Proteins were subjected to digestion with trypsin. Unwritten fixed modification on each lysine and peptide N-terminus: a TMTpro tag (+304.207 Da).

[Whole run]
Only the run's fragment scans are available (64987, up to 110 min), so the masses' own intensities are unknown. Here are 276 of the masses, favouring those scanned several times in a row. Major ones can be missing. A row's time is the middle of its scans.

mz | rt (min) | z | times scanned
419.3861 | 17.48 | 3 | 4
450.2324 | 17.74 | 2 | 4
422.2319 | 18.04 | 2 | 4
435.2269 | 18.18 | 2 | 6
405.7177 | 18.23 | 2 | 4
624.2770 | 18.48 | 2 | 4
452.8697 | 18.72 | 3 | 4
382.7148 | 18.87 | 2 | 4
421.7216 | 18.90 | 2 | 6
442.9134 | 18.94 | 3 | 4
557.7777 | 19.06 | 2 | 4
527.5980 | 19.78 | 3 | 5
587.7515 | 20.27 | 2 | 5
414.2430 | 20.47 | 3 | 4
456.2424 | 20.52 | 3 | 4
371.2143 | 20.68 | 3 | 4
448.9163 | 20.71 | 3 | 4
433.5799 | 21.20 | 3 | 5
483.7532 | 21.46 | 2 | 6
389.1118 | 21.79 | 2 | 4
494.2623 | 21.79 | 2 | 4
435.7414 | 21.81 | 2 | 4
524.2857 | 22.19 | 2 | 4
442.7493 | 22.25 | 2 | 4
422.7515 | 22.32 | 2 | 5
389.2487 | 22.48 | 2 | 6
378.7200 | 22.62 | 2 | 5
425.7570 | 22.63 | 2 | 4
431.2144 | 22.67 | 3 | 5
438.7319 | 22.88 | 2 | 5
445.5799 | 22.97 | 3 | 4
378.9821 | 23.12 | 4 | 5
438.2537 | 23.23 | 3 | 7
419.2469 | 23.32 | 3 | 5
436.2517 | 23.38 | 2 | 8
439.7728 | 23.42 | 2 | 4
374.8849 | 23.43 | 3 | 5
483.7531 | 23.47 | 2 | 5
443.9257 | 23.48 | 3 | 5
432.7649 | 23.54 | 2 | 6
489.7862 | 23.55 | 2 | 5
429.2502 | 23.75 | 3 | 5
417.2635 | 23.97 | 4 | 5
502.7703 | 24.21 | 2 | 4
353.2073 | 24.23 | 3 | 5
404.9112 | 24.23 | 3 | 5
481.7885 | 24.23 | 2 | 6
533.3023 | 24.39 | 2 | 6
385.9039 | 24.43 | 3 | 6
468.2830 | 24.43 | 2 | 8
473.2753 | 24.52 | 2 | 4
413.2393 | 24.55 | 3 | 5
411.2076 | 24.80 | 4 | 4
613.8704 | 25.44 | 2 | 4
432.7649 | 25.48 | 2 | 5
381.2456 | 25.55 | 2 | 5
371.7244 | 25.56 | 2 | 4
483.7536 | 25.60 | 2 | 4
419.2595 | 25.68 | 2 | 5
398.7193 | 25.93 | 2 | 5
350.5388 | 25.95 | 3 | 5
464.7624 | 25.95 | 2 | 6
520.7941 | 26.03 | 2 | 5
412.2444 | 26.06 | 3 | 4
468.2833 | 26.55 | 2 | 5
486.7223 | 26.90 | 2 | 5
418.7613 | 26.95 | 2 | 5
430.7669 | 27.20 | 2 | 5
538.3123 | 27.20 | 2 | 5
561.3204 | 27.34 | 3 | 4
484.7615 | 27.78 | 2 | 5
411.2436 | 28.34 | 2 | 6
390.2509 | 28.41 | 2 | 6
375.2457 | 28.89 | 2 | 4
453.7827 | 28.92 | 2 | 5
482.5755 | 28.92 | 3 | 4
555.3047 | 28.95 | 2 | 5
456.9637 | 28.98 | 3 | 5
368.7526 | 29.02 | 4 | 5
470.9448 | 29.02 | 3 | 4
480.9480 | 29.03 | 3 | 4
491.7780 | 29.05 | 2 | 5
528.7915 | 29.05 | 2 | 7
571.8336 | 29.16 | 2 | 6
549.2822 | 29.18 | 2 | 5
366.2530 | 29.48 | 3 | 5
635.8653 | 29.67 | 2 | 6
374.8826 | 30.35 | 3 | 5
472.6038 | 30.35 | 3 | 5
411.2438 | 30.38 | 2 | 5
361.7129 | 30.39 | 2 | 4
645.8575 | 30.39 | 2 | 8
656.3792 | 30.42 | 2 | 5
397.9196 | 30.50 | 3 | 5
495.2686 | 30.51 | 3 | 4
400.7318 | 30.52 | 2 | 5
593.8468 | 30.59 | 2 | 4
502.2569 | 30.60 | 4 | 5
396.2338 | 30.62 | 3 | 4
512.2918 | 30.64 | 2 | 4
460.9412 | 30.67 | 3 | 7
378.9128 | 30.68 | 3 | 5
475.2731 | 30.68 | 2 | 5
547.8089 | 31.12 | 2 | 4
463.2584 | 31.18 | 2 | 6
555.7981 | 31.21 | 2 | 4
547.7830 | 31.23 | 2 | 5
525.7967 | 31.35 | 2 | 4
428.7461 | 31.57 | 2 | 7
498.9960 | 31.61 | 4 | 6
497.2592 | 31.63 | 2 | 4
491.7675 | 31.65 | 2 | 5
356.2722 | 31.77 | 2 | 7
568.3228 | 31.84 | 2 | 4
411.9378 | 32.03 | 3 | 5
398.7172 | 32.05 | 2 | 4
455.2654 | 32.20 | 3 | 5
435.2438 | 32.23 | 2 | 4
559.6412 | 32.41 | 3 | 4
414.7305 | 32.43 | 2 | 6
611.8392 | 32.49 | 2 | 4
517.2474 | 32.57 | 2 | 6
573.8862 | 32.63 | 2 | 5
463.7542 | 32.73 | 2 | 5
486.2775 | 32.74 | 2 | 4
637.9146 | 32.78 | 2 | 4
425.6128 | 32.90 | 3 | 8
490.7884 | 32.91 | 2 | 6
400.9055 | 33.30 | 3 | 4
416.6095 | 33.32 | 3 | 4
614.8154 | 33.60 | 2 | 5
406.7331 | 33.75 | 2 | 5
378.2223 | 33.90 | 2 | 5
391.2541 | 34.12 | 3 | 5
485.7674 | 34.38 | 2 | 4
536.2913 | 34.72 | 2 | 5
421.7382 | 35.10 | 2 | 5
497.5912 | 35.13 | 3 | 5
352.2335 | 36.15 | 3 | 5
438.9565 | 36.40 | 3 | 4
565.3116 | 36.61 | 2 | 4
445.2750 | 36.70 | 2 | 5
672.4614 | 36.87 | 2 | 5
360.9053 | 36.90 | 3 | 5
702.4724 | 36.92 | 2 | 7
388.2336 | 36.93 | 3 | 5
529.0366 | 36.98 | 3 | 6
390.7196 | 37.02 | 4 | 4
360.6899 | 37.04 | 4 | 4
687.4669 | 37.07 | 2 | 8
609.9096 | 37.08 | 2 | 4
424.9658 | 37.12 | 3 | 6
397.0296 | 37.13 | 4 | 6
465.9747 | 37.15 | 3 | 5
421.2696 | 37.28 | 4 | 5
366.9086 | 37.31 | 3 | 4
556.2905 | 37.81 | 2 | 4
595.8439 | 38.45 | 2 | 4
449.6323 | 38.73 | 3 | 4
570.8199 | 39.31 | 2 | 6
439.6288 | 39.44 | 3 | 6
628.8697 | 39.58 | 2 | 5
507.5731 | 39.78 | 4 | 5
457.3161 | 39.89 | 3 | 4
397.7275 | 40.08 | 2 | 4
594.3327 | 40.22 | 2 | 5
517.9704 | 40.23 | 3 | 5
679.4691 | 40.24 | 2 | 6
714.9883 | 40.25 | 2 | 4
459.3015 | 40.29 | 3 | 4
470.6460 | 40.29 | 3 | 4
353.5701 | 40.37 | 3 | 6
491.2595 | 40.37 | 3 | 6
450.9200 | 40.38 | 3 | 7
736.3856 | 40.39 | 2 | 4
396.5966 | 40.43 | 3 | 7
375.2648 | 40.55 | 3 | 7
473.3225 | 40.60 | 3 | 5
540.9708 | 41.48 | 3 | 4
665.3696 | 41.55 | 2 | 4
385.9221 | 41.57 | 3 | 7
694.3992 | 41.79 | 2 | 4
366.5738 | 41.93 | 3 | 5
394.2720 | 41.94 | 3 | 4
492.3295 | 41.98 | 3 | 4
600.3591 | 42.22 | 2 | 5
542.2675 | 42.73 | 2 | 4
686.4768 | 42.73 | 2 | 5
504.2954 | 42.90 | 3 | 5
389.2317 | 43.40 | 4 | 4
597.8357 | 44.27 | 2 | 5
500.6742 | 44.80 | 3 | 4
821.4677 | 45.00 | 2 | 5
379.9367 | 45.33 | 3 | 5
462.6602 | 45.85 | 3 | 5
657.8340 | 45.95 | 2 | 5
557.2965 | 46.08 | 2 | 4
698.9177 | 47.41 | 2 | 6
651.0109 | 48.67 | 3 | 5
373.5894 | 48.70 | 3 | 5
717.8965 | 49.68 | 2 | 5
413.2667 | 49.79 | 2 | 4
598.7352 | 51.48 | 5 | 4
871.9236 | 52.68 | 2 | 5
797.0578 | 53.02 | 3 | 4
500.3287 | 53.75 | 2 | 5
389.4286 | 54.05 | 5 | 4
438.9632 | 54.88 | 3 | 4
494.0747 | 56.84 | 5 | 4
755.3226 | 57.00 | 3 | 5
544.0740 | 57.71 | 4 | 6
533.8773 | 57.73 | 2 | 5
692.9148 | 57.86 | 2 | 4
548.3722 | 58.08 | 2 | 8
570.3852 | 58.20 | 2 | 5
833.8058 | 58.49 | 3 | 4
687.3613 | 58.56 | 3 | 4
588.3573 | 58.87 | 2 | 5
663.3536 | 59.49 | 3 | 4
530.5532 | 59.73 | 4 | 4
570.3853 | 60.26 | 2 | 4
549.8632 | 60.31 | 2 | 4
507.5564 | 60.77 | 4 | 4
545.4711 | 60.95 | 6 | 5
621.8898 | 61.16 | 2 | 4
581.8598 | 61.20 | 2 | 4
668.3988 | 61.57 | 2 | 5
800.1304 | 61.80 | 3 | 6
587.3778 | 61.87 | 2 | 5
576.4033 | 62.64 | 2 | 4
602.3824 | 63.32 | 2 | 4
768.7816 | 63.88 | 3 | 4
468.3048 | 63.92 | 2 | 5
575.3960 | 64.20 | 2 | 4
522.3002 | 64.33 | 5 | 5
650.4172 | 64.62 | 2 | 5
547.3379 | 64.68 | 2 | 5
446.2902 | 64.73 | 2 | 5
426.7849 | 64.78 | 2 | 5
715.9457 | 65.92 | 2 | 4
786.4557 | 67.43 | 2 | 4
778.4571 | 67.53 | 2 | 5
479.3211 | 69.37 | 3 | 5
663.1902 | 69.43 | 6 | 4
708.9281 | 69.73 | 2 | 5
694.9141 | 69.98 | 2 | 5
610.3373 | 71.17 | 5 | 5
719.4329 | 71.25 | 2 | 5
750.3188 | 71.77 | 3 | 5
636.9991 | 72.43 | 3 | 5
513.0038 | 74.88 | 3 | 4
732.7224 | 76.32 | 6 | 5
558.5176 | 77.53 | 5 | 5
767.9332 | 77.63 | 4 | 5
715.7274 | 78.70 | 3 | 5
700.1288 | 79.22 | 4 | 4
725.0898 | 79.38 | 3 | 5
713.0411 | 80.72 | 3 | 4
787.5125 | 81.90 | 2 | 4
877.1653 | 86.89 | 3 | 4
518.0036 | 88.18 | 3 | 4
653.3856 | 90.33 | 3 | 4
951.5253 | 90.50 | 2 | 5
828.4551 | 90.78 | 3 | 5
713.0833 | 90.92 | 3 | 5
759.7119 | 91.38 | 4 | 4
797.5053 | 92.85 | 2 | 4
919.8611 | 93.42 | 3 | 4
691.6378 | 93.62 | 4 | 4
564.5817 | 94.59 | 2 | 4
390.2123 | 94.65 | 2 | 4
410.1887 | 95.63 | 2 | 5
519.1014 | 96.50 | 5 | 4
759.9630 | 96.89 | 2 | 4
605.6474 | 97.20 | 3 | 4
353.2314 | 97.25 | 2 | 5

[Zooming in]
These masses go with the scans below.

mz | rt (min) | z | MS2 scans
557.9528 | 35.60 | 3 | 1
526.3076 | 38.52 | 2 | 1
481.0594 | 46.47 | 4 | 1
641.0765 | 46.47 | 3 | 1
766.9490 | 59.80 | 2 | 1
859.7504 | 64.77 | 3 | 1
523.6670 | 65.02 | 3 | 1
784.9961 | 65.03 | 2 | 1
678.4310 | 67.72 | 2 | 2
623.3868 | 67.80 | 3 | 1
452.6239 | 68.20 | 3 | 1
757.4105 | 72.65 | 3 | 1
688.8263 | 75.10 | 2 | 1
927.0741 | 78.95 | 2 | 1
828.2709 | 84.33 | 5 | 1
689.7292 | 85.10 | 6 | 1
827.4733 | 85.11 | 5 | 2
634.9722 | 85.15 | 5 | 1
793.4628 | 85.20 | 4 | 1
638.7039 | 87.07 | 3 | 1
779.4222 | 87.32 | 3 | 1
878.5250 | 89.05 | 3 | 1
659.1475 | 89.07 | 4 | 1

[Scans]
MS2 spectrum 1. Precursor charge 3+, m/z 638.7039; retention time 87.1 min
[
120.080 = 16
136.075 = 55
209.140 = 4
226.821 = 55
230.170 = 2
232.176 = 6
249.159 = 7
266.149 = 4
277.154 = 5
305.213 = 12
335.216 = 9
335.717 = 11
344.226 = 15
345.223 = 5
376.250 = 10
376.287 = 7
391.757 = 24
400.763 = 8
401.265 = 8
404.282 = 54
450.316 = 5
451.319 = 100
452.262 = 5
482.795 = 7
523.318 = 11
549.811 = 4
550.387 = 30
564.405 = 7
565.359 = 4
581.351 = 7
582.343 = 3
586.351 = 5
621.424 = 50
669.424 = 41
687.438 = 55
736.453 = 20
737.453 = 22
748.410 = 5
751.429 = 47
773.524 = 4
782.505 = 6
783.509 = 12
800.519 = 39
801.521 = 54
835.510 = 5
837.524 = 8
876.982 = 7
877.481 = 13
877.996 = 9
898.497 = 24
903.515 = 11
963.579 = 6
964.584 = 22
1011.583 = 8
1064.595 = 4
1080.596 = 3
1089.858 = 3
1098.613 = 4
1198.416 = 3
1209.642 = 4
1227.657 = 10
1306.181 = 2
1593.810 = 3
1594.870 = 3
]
Proposed peptide: AFIDFLSEHVK
Certainty: 99%
Interpreted peaks: 451.319 is y1 | 550.387 is y2 | 687.438 is y3 | 344.226 is y3²⁺ | 903.515 is y5 | 452.262 is y5²⁺ | 582.343 is y7²⁺ | 376.250 is b1 | 523.318 is b2 | 751.429 is b4 | 898.497 is b5 | 1011.583 is b6 | 1098.613 is b7 | 1227.657 is b8 | 335.717 is y3-NH3²⁺ | 1080.596 is b7-H2O | 1209.642 is b8-H2O | 120.080 is immonium F | 305.213 is tag ion

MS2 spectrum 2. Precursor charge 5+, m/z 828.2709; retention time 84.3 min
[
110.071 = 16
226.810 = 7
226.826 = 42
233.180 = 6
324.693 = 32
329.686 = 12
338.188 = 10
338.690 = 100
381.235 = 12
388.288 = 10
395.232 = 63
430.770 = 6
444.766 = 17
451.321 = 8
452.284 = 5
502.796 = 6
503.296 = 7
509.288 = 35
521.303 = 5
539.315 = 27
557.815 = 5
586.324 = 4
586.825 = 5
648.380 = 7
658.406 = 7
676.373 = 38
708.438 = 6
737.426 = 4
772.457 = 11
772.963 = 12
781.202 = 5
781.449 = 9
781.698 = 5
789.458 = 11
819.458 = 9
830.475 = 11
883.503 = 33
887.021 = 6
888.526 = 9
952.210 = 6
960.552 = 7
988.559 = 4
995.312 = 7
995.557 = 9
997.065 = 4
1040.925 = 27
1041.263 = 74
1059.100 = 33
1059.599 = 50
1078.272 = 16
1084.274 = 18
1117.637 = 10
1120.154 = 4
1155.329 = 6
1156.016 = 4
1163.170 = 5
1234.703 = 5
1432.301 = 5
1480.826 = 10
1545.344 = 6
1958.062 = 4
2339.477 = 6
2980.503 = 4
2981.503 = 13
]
Proposed peptide: FSHLVEPGLNW[Trp->Kynurenin]KPTFIDEVKPVNVEAVR
Certainty: 40%
Interpreted peaks: 883.503 is y8 | 658.406 is y9²⁺ | 772.457 is y11²⁺ | 1059.100 is y16²⁺ | 1040.925 is y22³⁺ | 452.284 is b1 | 539.315 is b2 | 676.373 is b3 | 338.690 is b3²⁺ | 789.458 is b4 | 395.232 is b4²⁺ | 888.526 is b5 | 444.766 is b5²⁺ | 509.288 is b6²⁺ | 557.815 is b7²⁺ | 586.324 is b8²⁺ | 1059.599 is b13²⁺ | 521.303 is b2-H2O | 329.686 is b3-H2O²⁺ | 648.380 is a3 | 737.426 is NW[Trp->Kynurenin]K internal | 110.071 is immonium H | 586.825 is b8²⁺ isotope | 772.963 is y11²⁺ isotope | 1041.263 is y22³⁺ isotope

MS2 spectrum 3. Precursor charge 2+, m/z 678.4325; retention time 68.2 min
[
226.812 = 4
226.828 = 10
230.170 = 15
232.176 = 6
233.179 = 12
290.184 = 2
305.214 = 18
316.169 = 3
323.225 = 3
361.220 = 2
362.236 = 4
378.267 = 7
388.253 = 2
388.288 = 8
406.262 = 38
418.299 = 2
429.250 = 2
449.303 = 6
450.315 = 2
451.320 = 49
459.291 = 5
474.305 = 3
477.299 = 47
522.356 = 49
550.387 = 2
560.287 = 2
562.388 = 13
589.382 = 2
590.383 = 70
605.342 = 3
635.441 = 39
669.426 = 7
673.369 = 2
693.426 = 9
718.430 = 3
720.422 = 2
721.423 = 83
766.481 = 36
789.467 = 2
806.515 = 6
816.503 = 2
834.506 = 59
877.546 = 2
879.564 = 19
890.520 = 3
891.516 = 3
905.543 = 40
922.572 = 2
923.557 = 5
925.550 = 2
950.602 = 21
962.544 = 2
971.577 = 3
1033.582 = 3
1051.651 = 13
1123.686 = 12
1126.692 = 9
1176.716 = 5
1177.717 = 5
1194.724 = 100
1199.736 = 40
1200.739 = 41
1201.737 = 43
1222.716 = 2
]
Proposed peptide: TALMLAK
Certainty: 99%
Interpreted peaks: 451.320 is y1 | 522.356 is y2 | 635.441 is y3 | 766.481 is y4 | 879.564 is y5 | 950.602 is y6 | 406.262 is b1 | 477.299 is b2 | 590.383 is b3 | 721.423 is b4 | 834.506 is b5 | 905.543 is b6 | 459.291 is b2-H2O | 816.503 is b5-H2O | 378.267 is a1 | 449.303 is a2 | 562.388 is a3 | 693.426 is a4 | 806.515 is a5 | 877.546 is a6 | 669.426 is prec-H2O²⁺ | 316.169 is ALM internal | 429.250 is ALML internal | 305.214 is tag ion

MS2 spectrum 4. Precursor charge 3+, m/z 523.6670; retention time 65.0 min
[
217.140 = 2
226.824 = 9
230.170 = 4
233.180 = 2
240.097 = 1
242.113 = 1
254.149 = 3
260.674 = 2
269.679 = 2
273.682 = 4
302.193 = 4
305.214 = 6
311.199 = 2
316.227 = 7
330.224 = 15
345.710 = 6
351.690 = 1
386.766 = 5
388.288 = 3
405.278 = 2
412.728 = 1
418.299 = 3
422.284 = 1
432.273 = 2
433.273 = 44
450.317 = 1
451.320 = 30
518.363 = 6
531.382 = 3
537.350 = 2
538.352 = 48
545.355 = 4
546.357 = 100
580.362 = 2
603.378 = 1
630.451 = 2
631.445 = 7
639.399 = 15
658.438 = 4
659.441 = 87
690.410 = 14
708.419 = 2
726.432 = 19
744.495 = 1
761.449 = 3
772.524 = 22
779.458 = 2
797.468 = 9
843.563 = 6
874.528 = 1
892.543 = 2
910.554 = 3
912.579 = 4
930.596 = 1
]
Proposed peptide: QLILASTSK
Certainty: 99%
Interpreted peaks: 451.320 is y1 | 538.352 is y2 | 269.679 is y2²⁺ | 639.399 is y3 | 726.432 is y4 | 797.468 is y5 | 910.554 is y6 | 433.273 is b1 | 546.357 is b2 | 659.441 is b3 | 772.524 is b4 | 843.563 is b5 | 930.596 is b6 | 260.674 is y2-H2O²⁺ | 311.199 is y3-H2O²⁺ | 708.419 is y4-H2O | 779.458 is y5-H2O | 892.543 is y6-H2O | 912.579 is b6-H2O | 405.278 is a1 | 518.363 is a2 | 631.445 is a3 | 305.214 is tag ion

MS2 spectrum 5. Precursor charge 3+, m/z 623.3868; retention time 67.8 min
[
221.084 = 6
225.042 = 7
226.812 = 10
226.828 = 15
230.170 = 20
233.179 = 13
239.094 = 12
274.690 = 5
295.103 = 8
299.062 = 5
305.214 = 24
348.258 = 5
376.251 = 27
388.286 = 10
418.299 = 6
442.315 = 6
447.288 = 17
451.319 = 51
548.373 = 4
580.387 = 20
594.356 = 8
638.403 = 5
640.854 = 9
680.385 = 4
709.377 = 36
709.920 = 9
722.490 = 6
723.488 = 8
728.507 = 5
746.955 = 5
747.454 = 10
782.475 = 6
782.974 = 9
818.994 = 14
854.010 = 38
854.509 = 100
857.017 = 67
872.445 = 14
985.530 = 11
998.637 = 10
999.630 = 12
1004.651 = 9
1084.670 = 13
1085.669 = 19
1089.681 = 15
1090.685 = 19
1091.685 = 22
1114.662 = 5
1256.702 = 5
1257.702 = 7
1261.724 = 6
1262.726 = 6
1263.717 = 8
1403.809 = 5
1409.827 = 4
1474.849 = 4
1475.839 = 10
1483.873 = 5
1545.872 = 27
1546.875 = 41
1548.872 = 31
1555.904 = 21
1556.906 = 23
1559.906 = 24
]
Proposed peptide: AAFDYLKK
Certainty: 99%
Interpreted peaks: 451.319 is y1 | 442.315 is y2²⁺ | 580.387 is y4²⁺ | 746.955 is y7²⁺ | 376.251 is b1 | 447.288 is b2 | 594.356 is b3 | 709.377 is b4 | 872.445 is b5 | 985.530 is b6 | 348.258 is a1 | 305.214 is tag ion

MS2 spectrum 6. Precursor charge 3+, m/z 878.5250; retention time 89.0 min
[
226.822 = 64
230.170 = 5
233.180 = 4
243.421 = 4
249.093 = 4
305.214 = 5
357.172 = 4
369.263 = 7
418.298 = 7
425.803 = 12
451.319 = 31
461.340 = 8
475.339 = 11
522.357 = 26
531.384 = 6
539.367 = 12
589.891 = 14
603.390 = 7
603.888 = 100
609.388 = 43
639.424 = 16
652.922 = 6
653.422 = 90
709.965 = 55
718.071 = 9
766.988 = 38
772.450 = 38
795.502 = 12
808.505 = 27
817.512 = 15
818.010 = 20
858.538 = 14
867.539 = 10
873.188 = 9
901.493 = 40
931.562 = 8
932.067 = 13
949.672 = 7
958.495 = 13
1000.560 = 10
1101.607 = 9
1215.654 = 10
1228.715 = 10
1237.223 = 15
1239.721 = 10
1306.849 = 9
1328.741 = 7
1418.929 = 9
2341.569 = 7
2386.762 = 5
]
Proposed peptide: KLVQEVINTVEYSAK
Certainty: 99%
Interpreted peaks: 451.319 is y1 | 522.357 is y2 | 609.388 is y3 | 772.450 is y4 | 901.493 is y5 | 1000.560 is y6 | 1101.607 is y7 | 1215.654 is y8 | 1328.741 is y9 | 369.263 is b1²⁺ | 425.803 is b2²⁺ | 949.672 is b3 | 475.339 is b3²⁺ | 539.367 is b4²⁺ | 603.888 is b5²⁺ | 653.422 is b6²⁺ | 1418.929 is b7 | 709.965 is b7²⁺ | 766.988 is b8²⁺ | 817.512 is b9²⁺ | 931.562 is b11²⁺ | 808.505 is b9-H2O²⁺ | 858.538 is b10-NH3²⁺ | 305.214 is tag ion | 818.010 is b9²⁺ isotope | 932.067 is b11²⁺ isotope

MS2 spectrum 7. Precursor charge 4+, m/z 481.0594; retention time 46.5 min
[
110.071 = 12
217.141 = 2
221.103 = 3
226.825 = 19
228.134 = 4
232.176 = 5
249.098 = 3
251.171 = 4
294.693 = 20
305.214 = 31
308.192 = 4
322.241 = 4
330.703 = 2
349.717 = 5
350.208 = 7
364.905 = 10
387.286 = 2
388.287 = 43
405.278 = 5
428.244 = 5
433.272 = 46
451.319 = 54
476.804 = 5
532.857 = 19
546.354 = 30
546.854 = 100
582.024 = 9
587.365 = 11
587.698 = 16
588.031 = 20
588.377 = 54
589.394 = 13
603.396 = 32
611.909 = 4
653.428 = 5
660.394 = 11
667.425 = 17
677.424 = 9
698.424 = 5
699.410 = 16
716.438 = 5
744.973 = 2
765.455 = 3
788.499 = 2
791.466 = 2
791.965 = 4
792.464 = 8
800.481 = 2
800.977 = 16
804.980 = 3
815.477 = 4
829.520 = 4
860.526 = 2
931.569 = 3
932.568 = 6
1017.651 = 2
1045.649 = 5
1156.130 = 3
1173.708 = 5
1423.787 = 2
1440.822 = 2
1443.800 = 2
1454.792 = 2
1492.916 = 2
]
Proposed peptide: QLNKLQHK
Certainty: 99%
Interpreted peaks: 451.319 is y1 | 588.377 is y2 | 294.693 is y2²⁺ | 716.438 is y3 | 829.520 is y4 | 744.973 is y7²⁺ | 433.272 is b1 | 546.354 is b2 | 660.394 is b3 | 546.854 is b4²⁺ | 603.396 is b5²⁺ | 667.425 is b6²⁺ | 698.424 is y3-H2O | 699.410 is y3-NH3 | 350.208 is y3-NH3²⁺ | 405.278 is a1 | 476.804 is prec-NH3⁴⁺ | 228.134 is LN internal | 110.071 is immonium H | 305.214 is tag ion

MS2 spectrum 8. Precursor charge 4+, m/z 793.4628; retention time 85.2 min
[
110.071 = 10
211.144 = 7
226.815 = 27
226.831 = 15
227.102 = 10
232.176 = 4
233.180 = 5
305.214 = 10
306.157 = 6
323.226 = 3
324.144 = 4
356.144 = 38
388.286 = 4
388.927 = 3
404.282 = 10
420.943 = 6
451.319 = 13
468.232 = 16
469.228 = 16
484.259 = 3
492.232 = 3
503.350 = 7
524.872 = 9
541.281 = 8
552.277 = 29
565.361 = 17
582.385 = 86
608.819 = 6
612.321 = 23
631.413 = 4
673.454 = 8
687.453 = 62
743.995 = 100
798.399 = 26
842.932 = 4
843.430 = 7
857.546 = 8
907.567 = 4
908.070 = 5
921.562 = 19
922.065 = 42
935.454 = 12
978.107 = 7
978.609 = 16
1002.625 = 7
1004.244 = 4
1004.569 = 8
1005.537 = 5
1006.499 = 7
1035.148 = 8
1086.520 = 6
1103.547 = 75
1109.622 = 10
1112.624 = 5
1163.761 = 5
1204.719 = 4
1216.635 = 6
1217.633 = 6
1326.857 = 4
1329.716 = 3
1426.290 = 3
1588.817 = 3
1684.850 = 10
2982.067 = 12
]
Proposed peptide: VVLKDPLLPEELLPAHWAGHTAR
Certainty: 99%
Interpreted peaks: 484.259 is y4 | 541.281 is y5 | 612.321 is y6 | 798.399 is y7 | 935.454 is y8 | 468.232 is y8²⁺ | 1006.499 is y9 | 1103.547 is y10 | 552.277 is y10²⁺ | 1216.635 is y11 | 608.819 is y11²⁺ | 1329.716 is y12 | 1684.850 is y15 | 842.932 is y15²⁺ | 404.282 is b1 | 503.350 is b2 | 524.872 is b4²⁺ | 1163.761 is b5 | 582.385 is b5²⁺ | 687.453 is b7²⁺ | 743.995 is b8²⁺ | 921.562 is b11²⁺ | 978.107 is b12²⁺ | 1086.520 is y10-NH3 | 211.144 is PL internal | 227.102 is PE internal | 306.157 is PAH internal | 324.144 is HW internal | 356.144 is PEE internal | 469.228 is LPEE internal | 492.232 is PAHW internal | 110.071 is immonium H | 305.214 is tag ion | 843.430 is y15²⁺ isotope | 978.609 is b12²⁺ isotope | 1217.633 is y11 isotope

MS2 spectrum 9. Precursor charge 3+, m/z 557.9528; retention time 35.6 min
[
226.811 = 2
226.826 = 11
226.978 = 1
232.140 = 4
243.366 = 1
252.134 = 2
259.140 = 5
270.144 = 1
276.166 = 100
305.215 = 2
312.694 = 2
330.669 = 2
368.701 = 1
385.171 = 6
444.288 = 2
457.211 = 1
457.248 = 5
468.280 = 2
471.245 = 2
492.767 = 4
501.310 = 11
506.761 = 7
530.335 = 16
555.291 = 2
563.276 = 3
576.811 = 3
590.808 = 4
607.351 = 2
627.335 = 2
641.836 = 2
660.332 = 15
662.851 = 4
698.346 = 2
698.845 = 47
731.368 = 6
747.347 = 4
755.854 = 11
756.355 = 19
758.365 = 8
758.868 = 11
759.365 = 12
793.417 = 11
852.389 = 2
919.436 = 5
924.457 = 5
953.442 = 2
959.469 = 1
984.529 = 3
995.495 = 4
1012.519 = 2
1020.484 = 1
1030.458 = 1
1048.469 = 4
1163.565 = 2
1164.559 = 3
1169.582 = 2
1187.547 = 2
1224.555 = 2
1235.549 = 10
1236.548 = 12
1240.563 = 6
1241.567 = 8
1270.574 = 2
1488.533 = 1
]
Proposed peptide: YREGMAPATDTR
Certainty: 99%
Interpreted peaks: 276.166 is y2 | 563.276 is y5 | 660.332 is y6 | 330.669 is y6²⁺ | 731.368 is y7 | 919.436 is y9 | 1048.469 is y10 | 468.280 is b1 | 312.694 is b2²⁺ | 471.245 is b5²⁺ | 1012.519 is b6 | 506.761 is b6²⁺ | 555.291 is b7²⁺ | 590.808 is b8²⁺ | 698.845 is b10²⁺ | 259.140 is y2-NH3 | 1030.458 is y10-H2O | 1187.547 is y11-NH3 | 607.351 is b2-NH3 | 368.701 is b3-NH3²⁺ | 793.417 is b4-NH3 | 924.457 is b5-NH3 | 995.495 is b6-NH3 | 984.529 is a6 | 252.134 is PAT-H2O internal | 270.144 is PAT internal | 385.171 is PATD internal | 305.215 is tag ion

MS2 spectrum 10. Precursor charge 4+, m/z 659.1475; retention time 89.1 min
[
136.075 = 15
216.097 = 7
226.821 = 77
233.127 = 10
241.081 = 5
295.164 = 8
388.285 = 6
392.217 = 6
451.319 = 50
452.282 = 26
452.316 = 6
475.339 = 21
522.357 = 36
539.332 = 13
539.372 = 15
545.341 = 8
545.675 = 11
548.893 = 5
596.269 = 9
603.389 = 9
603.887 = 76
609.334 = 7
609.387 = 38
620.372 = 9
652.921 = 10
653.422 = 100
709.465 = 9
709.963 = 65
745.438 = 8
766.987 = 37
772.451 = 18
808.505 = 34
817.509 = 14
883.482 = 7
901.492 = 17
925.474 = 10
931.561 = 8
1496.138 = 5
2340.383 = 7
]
Same neutral mass as scan 6, at another charge and at about the same time. The peaks in common include that scan's b8²⁺, b9²⁺, b11²⁺, y1, y2, y3, y4 and y5.
Proposed peptide: KLVQEVINTVEYSAK
Certainty: 99%
Interpreted peaks: 451.319 is y1 | 522.357 is y2 | 609.387 is y3 | 772.451 is y4 | 901.492 is y5 | 475.339 is b3²⁺ | 539.372 is b4²⁺ | 603.887 is b5²⁺ | 653.422 is b6²⁺ | 709.963 is b7²⁺ | 766.987 is b8²⁺ | 817.509 is b9²⁺ | 931.561 is b11²⁺ | 883.482 is y5-H2O | 808.505 is b9-H2O²⁺ | 216.097 is NT internal | 136.075 is immonium Y

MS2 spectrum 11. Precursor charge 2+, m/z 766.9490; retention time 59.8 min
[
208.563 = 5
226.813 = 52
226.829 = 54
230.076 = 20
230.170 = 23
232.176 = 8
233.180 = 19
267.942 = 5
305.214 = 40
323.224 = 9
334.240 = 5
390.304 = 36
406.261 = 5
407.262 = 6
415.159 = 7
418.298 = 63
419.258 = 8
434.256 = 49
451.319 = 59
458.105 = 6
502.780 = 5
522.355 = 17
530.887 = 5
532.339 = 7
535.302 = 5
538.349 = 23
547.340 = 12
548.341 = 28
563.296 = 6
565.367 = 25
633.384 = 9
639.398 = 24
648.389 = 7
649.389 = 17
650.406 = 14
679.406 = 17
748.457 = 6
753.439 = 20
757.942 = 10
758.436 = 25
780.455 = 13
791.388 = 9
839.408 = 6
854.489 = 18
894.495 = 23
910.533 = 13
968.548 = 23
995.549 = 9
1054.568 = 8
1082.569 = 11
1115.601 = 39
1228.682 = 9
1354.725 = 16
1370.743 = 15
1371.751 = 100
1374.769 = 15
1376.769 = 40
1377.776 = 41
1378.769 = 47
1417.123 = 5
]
Proposed peptide: IFNTNTSK
Certainty: 99%
Interpreted peaks: 451.319 is y1 | 538.349 is y2 | 639.398 is y3 | 753.439 is y4 | 854.489 is y5 | 1115.601 is y7 | 418.298 is b1 | 565.367 is b2 | 679.406 is b3 | 780.455 is b4 | 894.495 is b5 | 995.549 is b6 | 1082.569 is b7 | 390.304 is a1 | 757.942 is prec-H2O²⁺ | 758.436 is prec-NH3²⁺ | 305.214 is tag ion

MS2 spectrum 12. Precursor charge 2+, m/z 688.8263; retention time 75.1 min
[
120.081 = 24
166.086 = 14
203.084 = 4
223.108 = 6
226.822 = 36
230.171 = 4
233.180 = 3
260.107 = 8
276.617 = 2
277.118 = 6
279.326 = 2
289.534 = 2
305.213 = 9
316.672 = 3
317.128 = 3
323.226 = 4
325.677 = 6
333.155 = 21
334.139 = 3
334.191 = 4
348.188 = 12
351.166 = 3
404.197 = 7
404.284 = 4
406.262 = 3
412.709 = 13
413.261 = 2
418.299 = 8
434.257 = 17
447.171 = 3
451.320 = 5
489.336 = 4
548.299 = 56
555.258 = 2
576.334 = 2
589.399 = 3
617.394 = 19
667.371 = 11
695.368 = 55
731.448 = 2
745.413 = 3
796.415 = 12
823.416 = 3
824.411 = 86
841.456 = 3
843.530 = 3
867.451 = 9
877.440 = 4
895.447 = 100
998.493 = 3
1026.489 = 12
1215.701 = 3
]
Proposed peptide: ENFEAMQGF
Certainty: 99%
Interpreted peaks: 166.086 is y1 | 223.108 is y2 | 351.166 is y3 | 434.257 is b1 | 548.299 is b2 | 695.368 is b3 | 824.411 is b4 | 895.447 is b5 | 1026.489 is b6 | 333.155 is y3-H2O | 334.139 is y3-NH3 | 877.440 is b5-H2O | 406.262 is a1 | 667.371 is a3 | 796.415 is a4 | 867.451 is a5 | 998.493 is a6 | 203.084 is AM internal | 260.107 is MQ internal | 277.118 is FE internal | 317.128 is MQG internal | 120.081 is immonium F | 305.213 is tag ion

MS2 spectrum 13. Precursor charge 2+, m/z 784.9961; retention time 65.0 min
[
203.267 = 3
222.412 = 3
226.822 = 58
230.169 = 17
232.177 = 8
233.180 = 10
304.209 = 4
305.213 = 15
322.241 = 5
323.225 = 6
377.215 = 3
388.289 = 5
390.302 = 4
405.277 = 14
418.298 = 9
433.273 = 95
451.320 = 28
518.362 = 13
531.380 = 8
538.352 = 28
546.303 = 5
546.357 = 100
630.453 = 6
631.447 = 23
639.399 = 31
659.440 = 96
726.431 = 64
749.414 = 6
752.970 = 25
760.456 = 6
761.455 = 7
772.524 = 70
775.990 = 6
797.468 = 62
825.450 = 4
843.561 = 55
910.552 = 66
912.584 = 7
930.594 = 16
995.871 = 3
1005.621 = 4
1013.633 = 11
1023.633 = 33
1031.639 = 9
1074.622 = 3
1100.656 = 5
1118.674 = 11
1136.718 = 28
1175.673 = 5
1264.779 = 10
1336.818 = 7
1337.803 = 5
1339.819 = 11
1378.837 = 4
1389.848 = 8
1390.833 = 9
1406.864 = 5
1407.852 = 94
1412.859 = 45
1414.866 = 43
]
The same neutral mass as scan 4, in a different charge state and at about the same time. Shared peaks include that scan's b5, b6, y1, y2, y3, y4, y5 and y6.
Proposed peptide: QLILASTSK
Certainty: 99%
Interpreted peaks: 451.320 is y1 | 538.352 is y2 | 639.399 is y3 | 726.431 is y4 | 797.468 is y5 | 910.552 is y6 | 1023.633 is y7 | 1136.718 is y8 | 433.273 is b1 | 546.357 is b2 | 659.440 is b3 | 772.524 is b4 | 843.561 is b5 | 930.594 is b6 | 1031.639 is b7 | 1118.674 is b8 | 1005.621 is y7-H2O | 912.584 is b6-H2O | 1013.633 is b7-H2O | 1100.656 is b8-H2O | 405.277 is a1 | 518.362 is a2 | 631.447 is a3 | 775.990 is prec-H2O²⁺ | 305.213 is tag ion

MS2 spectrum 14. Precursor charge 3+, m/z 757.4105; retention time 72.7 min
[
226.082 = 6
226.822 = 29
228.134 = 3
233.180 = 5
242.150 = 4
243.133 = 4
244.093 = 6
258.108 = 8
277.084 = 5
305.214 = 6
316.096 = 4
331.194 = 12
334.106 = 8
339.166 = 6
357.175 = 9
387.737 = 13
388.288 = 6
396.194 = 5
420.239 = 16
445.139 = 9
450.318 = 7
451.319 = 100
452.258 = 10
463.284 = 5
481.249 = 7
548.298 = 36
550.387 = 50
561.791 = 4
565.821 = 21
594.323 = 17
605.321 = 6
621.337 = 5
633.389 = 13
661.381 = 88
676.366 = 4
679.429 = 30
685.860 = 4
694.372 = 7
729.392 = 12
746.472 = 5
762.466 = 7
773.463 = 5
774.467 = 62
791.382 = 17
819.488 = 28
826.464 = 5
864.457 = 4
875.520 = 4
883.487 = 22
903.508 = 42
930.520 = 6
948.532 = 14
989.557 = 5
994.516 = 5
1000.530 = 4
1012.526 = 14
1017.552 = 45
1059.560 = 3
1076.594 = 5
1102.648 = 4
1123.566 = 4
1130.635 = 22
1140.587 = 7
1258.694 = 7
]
Proposed peptide: DQLLENLQEGM[Oxidation]EVK
Certainty: 99%
Interpreted peaks: 451.319 is y1 | 550.387 is y2 | 679.429 is y3 | 826.464 is y4 | 883.487 is y5 | 1012.526 is y6 | 1140.587 is y7 | 420.239 is b1 | 548.298 is b2 | 661.381 is b3 | 774.467 is b4 | 903.508 is b5 | 1017.552 is b6 | 1130.635 is b7 | 1258.694 is b8 | 762.466 is y4-CH4SO | 819.488 is y5-CH4SO | 948.532 is y6-CH4SO | 994.516 is y6-H2O | 1076.594 is y7-CH4SO | 1123.566 is y7-NH3 | 561.791 is y7-H2O²⁺ | 1000.530 is b6-NH3 | 633.389 is a3 | 746.472 is a4 | 989.557 is a6 | 226.082 is EN-H2O internal | 228.134 is NL internal | 242.150 is QL internal | 243.133 is LE internal | 244.093 is EN internal | 258.108 is QE internal | 277.084 is M[Oxidation]E internal | 316.096 is EGM[Oxidation]-H2O internal | 334.106 is EGM[Oxidation] internal | 339.166 is LEN-H2O internal | 357.175 is LEN internal | 305.214 is tag ion

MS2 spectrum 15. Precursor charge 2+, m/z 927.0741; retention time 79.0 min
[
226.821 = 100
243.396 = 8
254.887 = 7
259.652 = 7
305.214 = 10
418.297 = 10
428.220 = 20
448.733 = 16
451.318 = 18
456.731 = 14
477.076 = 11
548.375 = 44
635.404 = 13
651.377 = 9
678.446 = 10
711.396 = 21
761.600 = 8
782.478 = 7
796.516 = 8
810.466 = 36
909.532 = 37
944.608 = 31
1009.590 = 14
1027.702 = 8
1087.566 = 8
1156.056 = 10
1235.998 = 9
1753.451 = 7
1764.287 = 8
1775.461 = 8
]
Proposed peptide: SGVYVVPLVSPK
Certainty: 99%
Interpreted peaks: 451.318 is y1 | 548.375 is y2 | 635.404 is y3 | 944.608 is y6 | 711.396 is b4 | 810.466 is b5 | 909.532 is b6 | 305.214 is tag ion

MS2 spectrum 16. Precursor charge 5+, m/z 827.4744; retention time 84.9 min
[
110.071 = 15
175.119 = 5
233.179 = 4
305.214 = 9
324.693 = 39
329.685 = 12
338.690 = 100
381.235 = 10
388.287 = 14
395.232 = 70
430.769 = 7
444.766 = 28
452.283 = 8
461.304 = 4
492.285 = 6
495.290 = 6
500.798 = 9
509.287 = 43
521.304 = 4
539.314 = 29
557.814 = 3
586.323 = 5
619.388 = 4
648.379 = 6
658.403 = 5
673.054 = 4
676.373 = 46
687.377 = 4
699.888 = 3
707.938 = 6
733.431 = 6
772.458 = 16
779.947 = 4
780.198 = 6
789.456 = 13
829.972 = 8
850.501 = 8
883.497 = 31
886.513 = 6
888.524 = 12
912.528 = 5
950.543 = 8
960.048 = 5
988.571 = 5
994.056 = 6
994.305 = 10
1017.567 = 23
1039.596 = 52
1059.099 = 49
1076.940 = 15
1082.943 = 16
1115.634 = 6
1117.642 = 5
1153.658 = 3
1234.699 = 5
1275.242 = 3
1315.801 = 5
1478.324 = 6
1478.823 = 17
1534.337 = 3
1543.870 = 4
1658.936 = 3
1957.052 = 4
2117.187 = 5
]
Proposed peptide: FSHLVEPGLNWKPTFIDEVKPVNVEAVR
Certainty: 99%
Interpreted peaks: 175.119 is y1 | 687.377 is y6 | 883.497 is y8 | 1315.801 is y9 | 658.403 is y9²⁺ | 707.938 is y10²⁺ | 772.458 is y11²⁺ | 1658.936 is y12 | 829.972 is y12²⁺ | 886.513 is y13²⁺ | 960.048 is y14²⁺ | 2117.187 is y16 | 1059.099 is y16²⁺ | 1275.242 is y17²⁺ | 850.501 is y17³⁺ | 912.528 is y18³⁺ | 950.543 is y19³⁺ | 1039.596 is y22³⁺ | 1115.634 is y24³⁺ | 452.283 is b1 | 539.314 is b2 | 676.373 is b3 | 338.690 is b3²⁺ | 789.456 is b4 | 395.232 is b4²⁺ | 888.524 is b5 | 444.766 is b5²⁺ | 1017.567 is b6 | 509.287 is b6²⁺ | 557.814 is b7²⁺ | 586.323 is b8²⁺ | 699.888 is b10²⁺ | 673.054 is b12³⁺ | 521.304 is b2-H2O | 329.685 is b3-H2O²⁺ | 648.379 is a3 | 619.388 is WK internal | 733.431 is NWK internal | 110.071 is immonium H | 305.214 is tag ion

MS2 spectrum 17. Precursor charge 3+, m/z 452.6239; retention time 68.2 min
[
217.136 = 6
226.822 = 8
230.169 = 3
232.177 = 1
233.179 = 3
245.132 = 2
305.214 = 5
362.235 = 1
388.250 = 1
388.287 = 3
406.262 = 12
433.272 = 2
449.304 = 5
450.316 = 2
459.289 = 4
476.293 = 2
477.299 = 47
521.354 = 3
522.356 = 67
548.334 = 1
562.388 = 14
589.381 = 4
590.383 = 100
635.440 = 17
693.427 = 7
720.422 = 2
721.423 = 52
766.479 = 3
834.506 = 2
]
The same neutral mass as scan 3, in a different charge state and at about the same time. Recurring here: that scan's b1, b2, b3, b4, b5, y2, y3 and y4.
Proposed peptide: TALMLAK
Certainty: 99%
Interpreted peaks: 522.356 is y2 | 635.440 is y3 | 766.479 is y4 | 406.262 is b1 | 477.299 is b2 | 590.383 is b3 | 721.423 is b4 | 834.506 is b5 | 459.289 is b2-H2O | 449.304 is a2 | 562.388 is a3 | 693.427 is a4 | 217.136 is LM-CO internal | 245.132 is LM internal | 305.214 is tag ion

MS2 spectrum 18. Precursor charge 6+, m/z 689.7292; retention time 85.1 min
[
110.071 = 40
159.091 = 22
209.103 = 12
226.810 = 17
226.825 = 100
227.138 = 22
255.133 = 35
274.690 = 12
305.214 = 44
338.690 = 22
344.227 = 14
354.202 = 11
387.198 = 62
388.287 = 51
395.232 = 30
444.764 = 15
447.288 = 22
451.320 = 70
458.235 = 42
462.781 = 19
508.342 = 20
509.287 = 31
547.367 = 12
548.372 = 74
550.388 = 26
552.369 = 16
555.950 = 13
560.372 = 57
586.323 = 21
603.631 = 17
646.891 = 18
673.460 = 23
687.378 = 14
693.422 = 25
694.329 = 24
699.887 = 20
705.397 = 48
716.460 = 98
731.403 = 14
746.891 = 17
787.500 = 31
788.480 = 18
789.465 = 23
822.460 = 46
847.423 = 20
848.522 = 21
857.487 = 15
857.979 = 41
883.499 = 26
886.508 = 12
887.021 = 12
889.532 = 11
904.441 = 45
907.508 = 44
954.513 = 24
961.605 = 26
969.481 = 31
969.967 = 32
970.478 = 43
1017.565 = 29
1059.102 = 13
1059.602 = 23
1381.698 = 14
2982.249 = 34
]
Same neutral mass as scan 16, in a different charge state and at about the same time. Shared peaks include scan 16's b6, b6²⁺, b8²⁺, b10²⁺, y6, y8, y13²⁺ and y16²⁺.
Proposed peptide: FSHLVEPGLNWKPTFIDEVKPVNVEAVR
Certainty: 90%
Interpreted peaks: 687.378 is y6 | 883.499 is y8 | 886.508 is y13²⁺ | 1059.102 is y16²⁺ | 338.690 is b3²⁺ | 789.465 is b4 | 395.232 is b4²⁺ | 444.764 is b5²⁺ | 1017.565 is b6 | 509.287 is b6²⁺ | 586.323 is b8²⁺ | 699.887 is b10²⁺ | 705.397 is b13³⁺ | 110.071 is immonium H | 159.091 is immonium W | 305.214 is tag ion | 1059.602 is y16²⁺ isotope

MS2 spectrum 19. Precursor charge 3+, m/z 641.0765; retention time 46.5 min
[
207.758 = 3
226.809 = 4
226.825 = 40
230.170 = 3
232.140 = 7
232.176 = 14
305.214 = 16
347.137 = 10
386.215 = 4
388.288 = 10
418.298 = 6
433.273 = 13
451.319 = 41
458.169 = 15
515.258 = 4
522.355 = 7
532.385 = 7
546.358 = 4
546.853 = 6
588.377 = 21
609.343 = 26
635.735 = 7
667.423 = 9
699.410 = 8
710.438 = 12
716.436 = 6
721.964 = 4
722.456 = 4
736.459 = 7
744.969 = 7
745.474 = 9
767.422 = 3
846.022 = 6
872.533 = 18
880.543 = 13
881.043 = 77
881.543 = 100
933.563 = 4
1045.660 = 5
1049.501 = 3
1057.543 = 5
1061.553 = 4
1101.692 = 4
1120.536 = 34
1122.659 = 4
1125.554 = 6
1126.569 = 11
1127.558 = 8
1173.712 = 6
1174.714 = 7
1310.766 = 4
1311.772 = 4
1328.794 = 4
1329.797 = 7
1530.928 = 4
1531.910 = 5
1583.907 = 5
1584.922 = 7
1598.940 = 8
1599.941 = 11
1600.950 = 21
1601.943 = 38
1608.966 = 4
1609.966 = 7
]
Same neutral mass as scan 7, at another charge and at about the same time. Recurring here: that scan's b1, b2, b4²⁺, b6²⁺, y1, y2, y3 and y7²⁺.
Proposed peptide: QLNKLQHK
Certainty: 99%
Interpreted peaks: 451.319 is y1 | 588.377 is y2 | 716.436 is y3 | 744.969 is y7²⁺ | 433.273 is b1 | 546.358 is b2 | 546.853 is b4²⁺ | 667.423 is b6²⁺ | 699.410 is y3-NH3 | 736.459 is y7-NH3²⁺ | 305.214 is tag ion | 745.474 is y7²⁺ isotope

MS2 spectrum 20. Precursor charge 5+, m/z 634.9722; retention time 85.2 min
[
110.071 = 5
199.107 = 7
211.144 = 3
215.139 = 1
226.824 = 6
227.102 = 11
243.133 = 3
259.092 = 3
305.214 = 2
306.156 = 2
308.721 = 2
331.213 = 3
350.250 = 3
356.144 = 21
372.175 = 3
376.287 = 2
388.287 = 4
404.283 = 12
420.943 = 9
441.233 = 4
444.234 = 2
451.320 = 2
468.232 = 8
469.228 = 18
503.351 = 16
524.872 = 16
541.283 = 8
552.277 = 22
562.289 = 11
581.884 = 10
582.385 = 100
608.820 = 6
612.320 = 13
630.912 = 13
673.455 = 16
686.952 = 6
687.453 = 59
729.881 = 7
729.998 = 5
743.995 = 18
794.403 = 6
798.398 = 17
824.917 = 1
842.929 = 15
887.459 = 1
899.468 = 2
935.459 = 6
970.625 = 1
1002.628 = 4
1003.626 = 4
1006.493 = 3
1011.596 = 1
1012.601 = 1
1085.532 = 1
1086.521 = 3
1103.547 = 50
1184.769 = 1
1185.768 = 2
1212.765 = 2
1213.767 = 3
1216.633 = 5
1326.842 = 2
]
The same neutral mass as scan 8, at another charge and at about the same time. The peaks in common include scan 8's y8, y8²⁺, y9, y10, y10²⁺, y11, y11²⁺ and y15²⁺.
Proposed peptide: VVLKDPLLPEELLPAHWAGHTAR
Certainty: 99%
Interpreted peaks: 541.283 is y5 | 612.320 is y6 | 798.398 is y7 | 935.459 is y8 | 468.232 is y8²⁺ | 1006.493 is y9 | 1103.547 is y10 | 552.277 is y10²⁺ | 1216.633 is y11 | 608.820 is y11²⁺ | 729.881 is y13²⁺ | 794.403 is y14²⁺ | 842.929 is y15²⁺ | 562.289 is y15³⁺ | 899.468 is y16²⁺ | 404.283 is b1 | 503.351 is b2 | 524.872 is b4²⁺ | 582.385 is b5²⁺ | 630.912 is b6²⁺ | 687.453 is b7²⁺ | 743.995 is b8²⁺ | 1085.532 is y10-H2O | 1086.521 is y10-NH3 | 376.287 is a1 | 199.107 is PE-CO internal | 211.144 is PL internal | 215.139 is EL-CO internal | 227.102 is PE internal | 243.133 is EL internal | 259.092 is EE internal | 306.156 is PAH internal | 356.144 is PEE internal | 372.175 is EEL internal | 469.228 is LPEE internal | 110.071 is immonium H | 305.214 is tag ion

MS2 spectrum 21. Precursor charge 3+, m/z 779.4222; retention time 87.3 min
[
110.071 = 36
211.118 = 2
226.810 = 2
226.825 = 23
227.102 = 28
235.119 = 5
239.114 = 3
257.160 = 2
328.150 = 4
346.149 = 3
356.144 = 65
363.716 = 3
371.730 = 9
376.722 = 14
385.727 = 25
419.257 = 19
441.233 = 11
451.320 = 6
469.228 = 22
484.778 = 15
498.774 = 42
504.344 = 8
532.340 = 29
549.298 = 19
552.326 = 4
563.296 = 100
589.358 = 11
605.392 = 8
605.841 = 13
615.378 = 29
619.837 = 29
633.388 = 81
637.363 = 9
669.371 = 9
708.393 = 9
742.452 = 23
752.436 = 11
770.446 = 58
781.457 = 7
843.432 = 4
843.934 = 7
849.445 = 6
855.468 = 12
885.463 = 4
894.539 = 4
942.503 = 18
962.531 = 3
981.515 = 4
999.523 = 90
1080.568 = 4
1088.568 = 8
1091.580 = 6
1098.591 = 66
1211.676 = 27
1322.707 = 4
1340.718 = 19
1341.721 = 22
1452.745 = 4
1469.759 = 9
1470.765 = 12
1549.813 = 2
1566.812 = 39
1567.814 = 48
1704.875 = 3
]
Proposed peptide: NLTHPEEIVGSFASYLVR
Certainty: 99%
Interpreted peaks: 637.363 is y5 | 855.468 is y7 | 942.503 is y8 | 999.523 is y9 | 1098.591 is y10 | 1211.676 is y11 | 1340.718 is y12 | 1469.759 is y13 | 1566.812 is y14 | 419.257 is b1 | 532.340 is b2 | 633.388 is b3 | 770.446 is b4 | 385.727 is b4²⁺ | 498.774 is b6²⁺ | 563.296 is b7²⁺ | 619.837 is b8²⁺ | 669.371 is b9²⁺ | 257.160 is y2-NH3 | 981.515 is y9-H2O | 1322.707 is y12-H2O | 1452.745 is y13-NH3 | 843.432 is y15-H2O²⁺ | 843.934 is y15-NH3²⁺ | 615.378 is b3-H2O | 752.436 is b4-H2O | 376.722 is b4-H2O²⁺ | 504.344 is a2 | 605.392 is a3 | 742.452 is a4 | 211.118 is TH-CO internal | 227.102 is PE internal | 235.119 is HP internal | 239.114 is TH internal | 356.144 is PEE internal | 469.228 is PEEI internal | 110.071 is immonium H | 1341.721 is y12 isotope | 1470.765 is y13 isotope | 1567.814 is y14 isotope

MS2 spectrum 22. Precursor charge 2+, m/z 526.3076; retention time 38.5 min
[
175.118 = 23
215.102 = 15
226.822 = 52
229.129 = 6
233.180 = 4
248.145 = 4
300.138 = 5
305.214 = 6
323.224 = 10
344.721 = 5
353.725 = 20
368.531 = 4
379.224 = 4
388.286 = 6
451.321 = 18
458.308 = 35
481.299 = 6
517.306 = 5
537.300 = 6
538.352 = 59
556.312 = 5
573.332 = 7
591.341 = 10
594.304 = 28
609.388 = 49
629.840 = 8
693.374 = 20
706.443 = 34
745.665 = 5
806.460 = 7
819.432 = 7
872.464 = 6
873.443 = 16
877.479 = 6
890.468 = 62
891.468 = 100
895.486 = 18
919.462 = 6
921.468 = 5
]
Proposed peptide: SSDVLAR
Certainty: 85%
Interpreted peaks: 175.118 is y1 | 458.308 is y4 | 573.332 is y5 | 594.304 is b3 | 693.374 is b4 | 806.460 is b5 | 877.479 is b6 | 229.129 is y2-NH3 | 556.312 is y5-NH3 | 517.306 is prec-H2O²⁺ | 305.214 is tag ion

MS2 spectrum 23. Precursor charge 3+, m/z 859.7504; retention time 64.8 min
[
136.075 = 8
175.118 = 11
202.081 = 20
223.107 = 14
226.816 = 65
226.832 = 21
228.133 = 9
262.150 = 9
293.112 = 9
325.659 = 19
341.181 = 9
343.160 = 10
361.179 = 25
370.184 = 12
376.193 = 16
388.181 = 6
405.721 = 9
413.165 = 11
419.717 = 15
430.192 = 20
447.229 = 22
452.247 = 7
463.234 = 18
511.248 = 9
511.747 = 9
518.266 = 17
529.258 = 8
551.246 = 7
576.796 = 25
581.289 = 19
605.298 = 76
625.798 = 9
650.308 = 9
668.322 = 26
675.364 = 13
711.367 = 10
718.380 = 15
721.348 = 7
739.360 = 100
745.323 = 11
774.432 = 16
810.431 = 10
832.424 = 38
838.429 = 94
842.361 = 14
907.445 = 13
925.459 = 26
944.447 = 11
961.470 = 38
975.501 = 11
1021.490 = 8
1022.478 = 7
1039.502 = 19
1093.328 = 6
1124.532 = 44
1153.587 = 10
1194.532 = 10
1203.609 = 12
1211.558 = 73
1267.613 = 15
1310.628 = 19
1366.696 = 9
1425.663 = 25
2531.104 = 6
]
Proposed peptide: M[Oxidation]ESAVSNLDVSYENLSAANSR
Certainty: 99%
Interpreted peaks: 175.118 is y1 | 262.150 is y2 | 376.193 is y3 | 447.229 is y4 | 518.266 is y5 | 605.298 is y6 | 718.380 is y7 | 832.424 is y8 | 961.470 is y9 | 1124.532 is y10 | 1211.558 is y11 | 1310.628 is y12 | 1425.663 is y13 | 452.247 is b1 | 581.289 is b2 | 668.322 is b3 | 739.360 is b4 | 838.429 is b5 | 925.459 is b6 | 1039.502 is b7 | 1267.613 is b9 | 944.447 is y9-NH3 | 1194.532 is y11-NH3 | 650.308 is b3-H2O | 675.364 is b4-CH4SO | 721.348 is b4-H2O | 774.432 is b5-CH4SO | 907.445 is b6-H2O | 975.501 is b7-CH4SO | 1021.490 is b7-H2O | 1022.478 is b7-NH3 | 1203.609 is b9-CH4SO | 711.367 is a4 | 810.431 is a5 | 202.081 is SN internal | 228.133 is NL internal | 293.112 is YE internal | 343.160 is NLD internal | 430.192 is SNLD internal | 136.075 is immonium Y

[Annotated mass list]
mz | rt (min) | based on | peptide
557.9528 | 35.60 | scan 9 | YREGMAPATDTR
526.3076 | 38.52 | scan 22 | SSDVLAR
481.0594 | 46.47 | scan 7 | QLNKLQHK
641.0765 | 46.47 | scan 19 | QLNKLQHK
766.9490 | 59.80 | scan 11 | IFNTNTSK
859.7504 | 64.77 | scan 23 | M[Oxidation]ESAVSNLDVSYENLSAANSR
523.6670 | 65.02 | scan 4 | QLILASTSK
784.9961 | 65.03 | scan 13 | QLILASTSK
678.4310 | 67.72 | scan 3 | TALMLAK
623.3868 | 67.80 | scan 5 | AAFDYLKK
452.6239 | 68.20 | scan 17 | TALMLAK
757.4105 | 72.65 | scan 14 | DQLLENLQEGM[Oxidation]EVK
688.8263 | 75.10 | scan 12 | ENFEAMQGF
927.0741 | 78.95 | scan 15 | SGVYVVPLVSPK
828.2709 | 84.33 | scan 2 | FSHLVEPGLNW[Trp->Kynurenin]KPTFIDEVKPVNVEAVR (only a guess)
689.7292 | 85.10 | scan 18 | FSHLVEPGLNWKPTFIDEVKPVNVEAVR
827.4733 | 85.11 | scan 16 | FSHLVEPGLNWKPTFIDEVKPVNVEAVR
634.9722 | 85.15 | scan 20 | VVLKDPLLPEELLPAHWAGHTAR
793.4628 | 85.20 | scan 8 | VVLKDPLLPEELLPAHWAGHTAR
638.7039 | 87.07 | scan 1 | AFIDFLSEHVK
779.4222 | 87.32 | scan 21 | NLTHPEEIVGSFASYLVR
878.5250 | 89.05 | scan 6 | KLVQEVINTVEYSAK
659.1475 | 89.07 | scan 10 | KLVQEVINTVEYSAK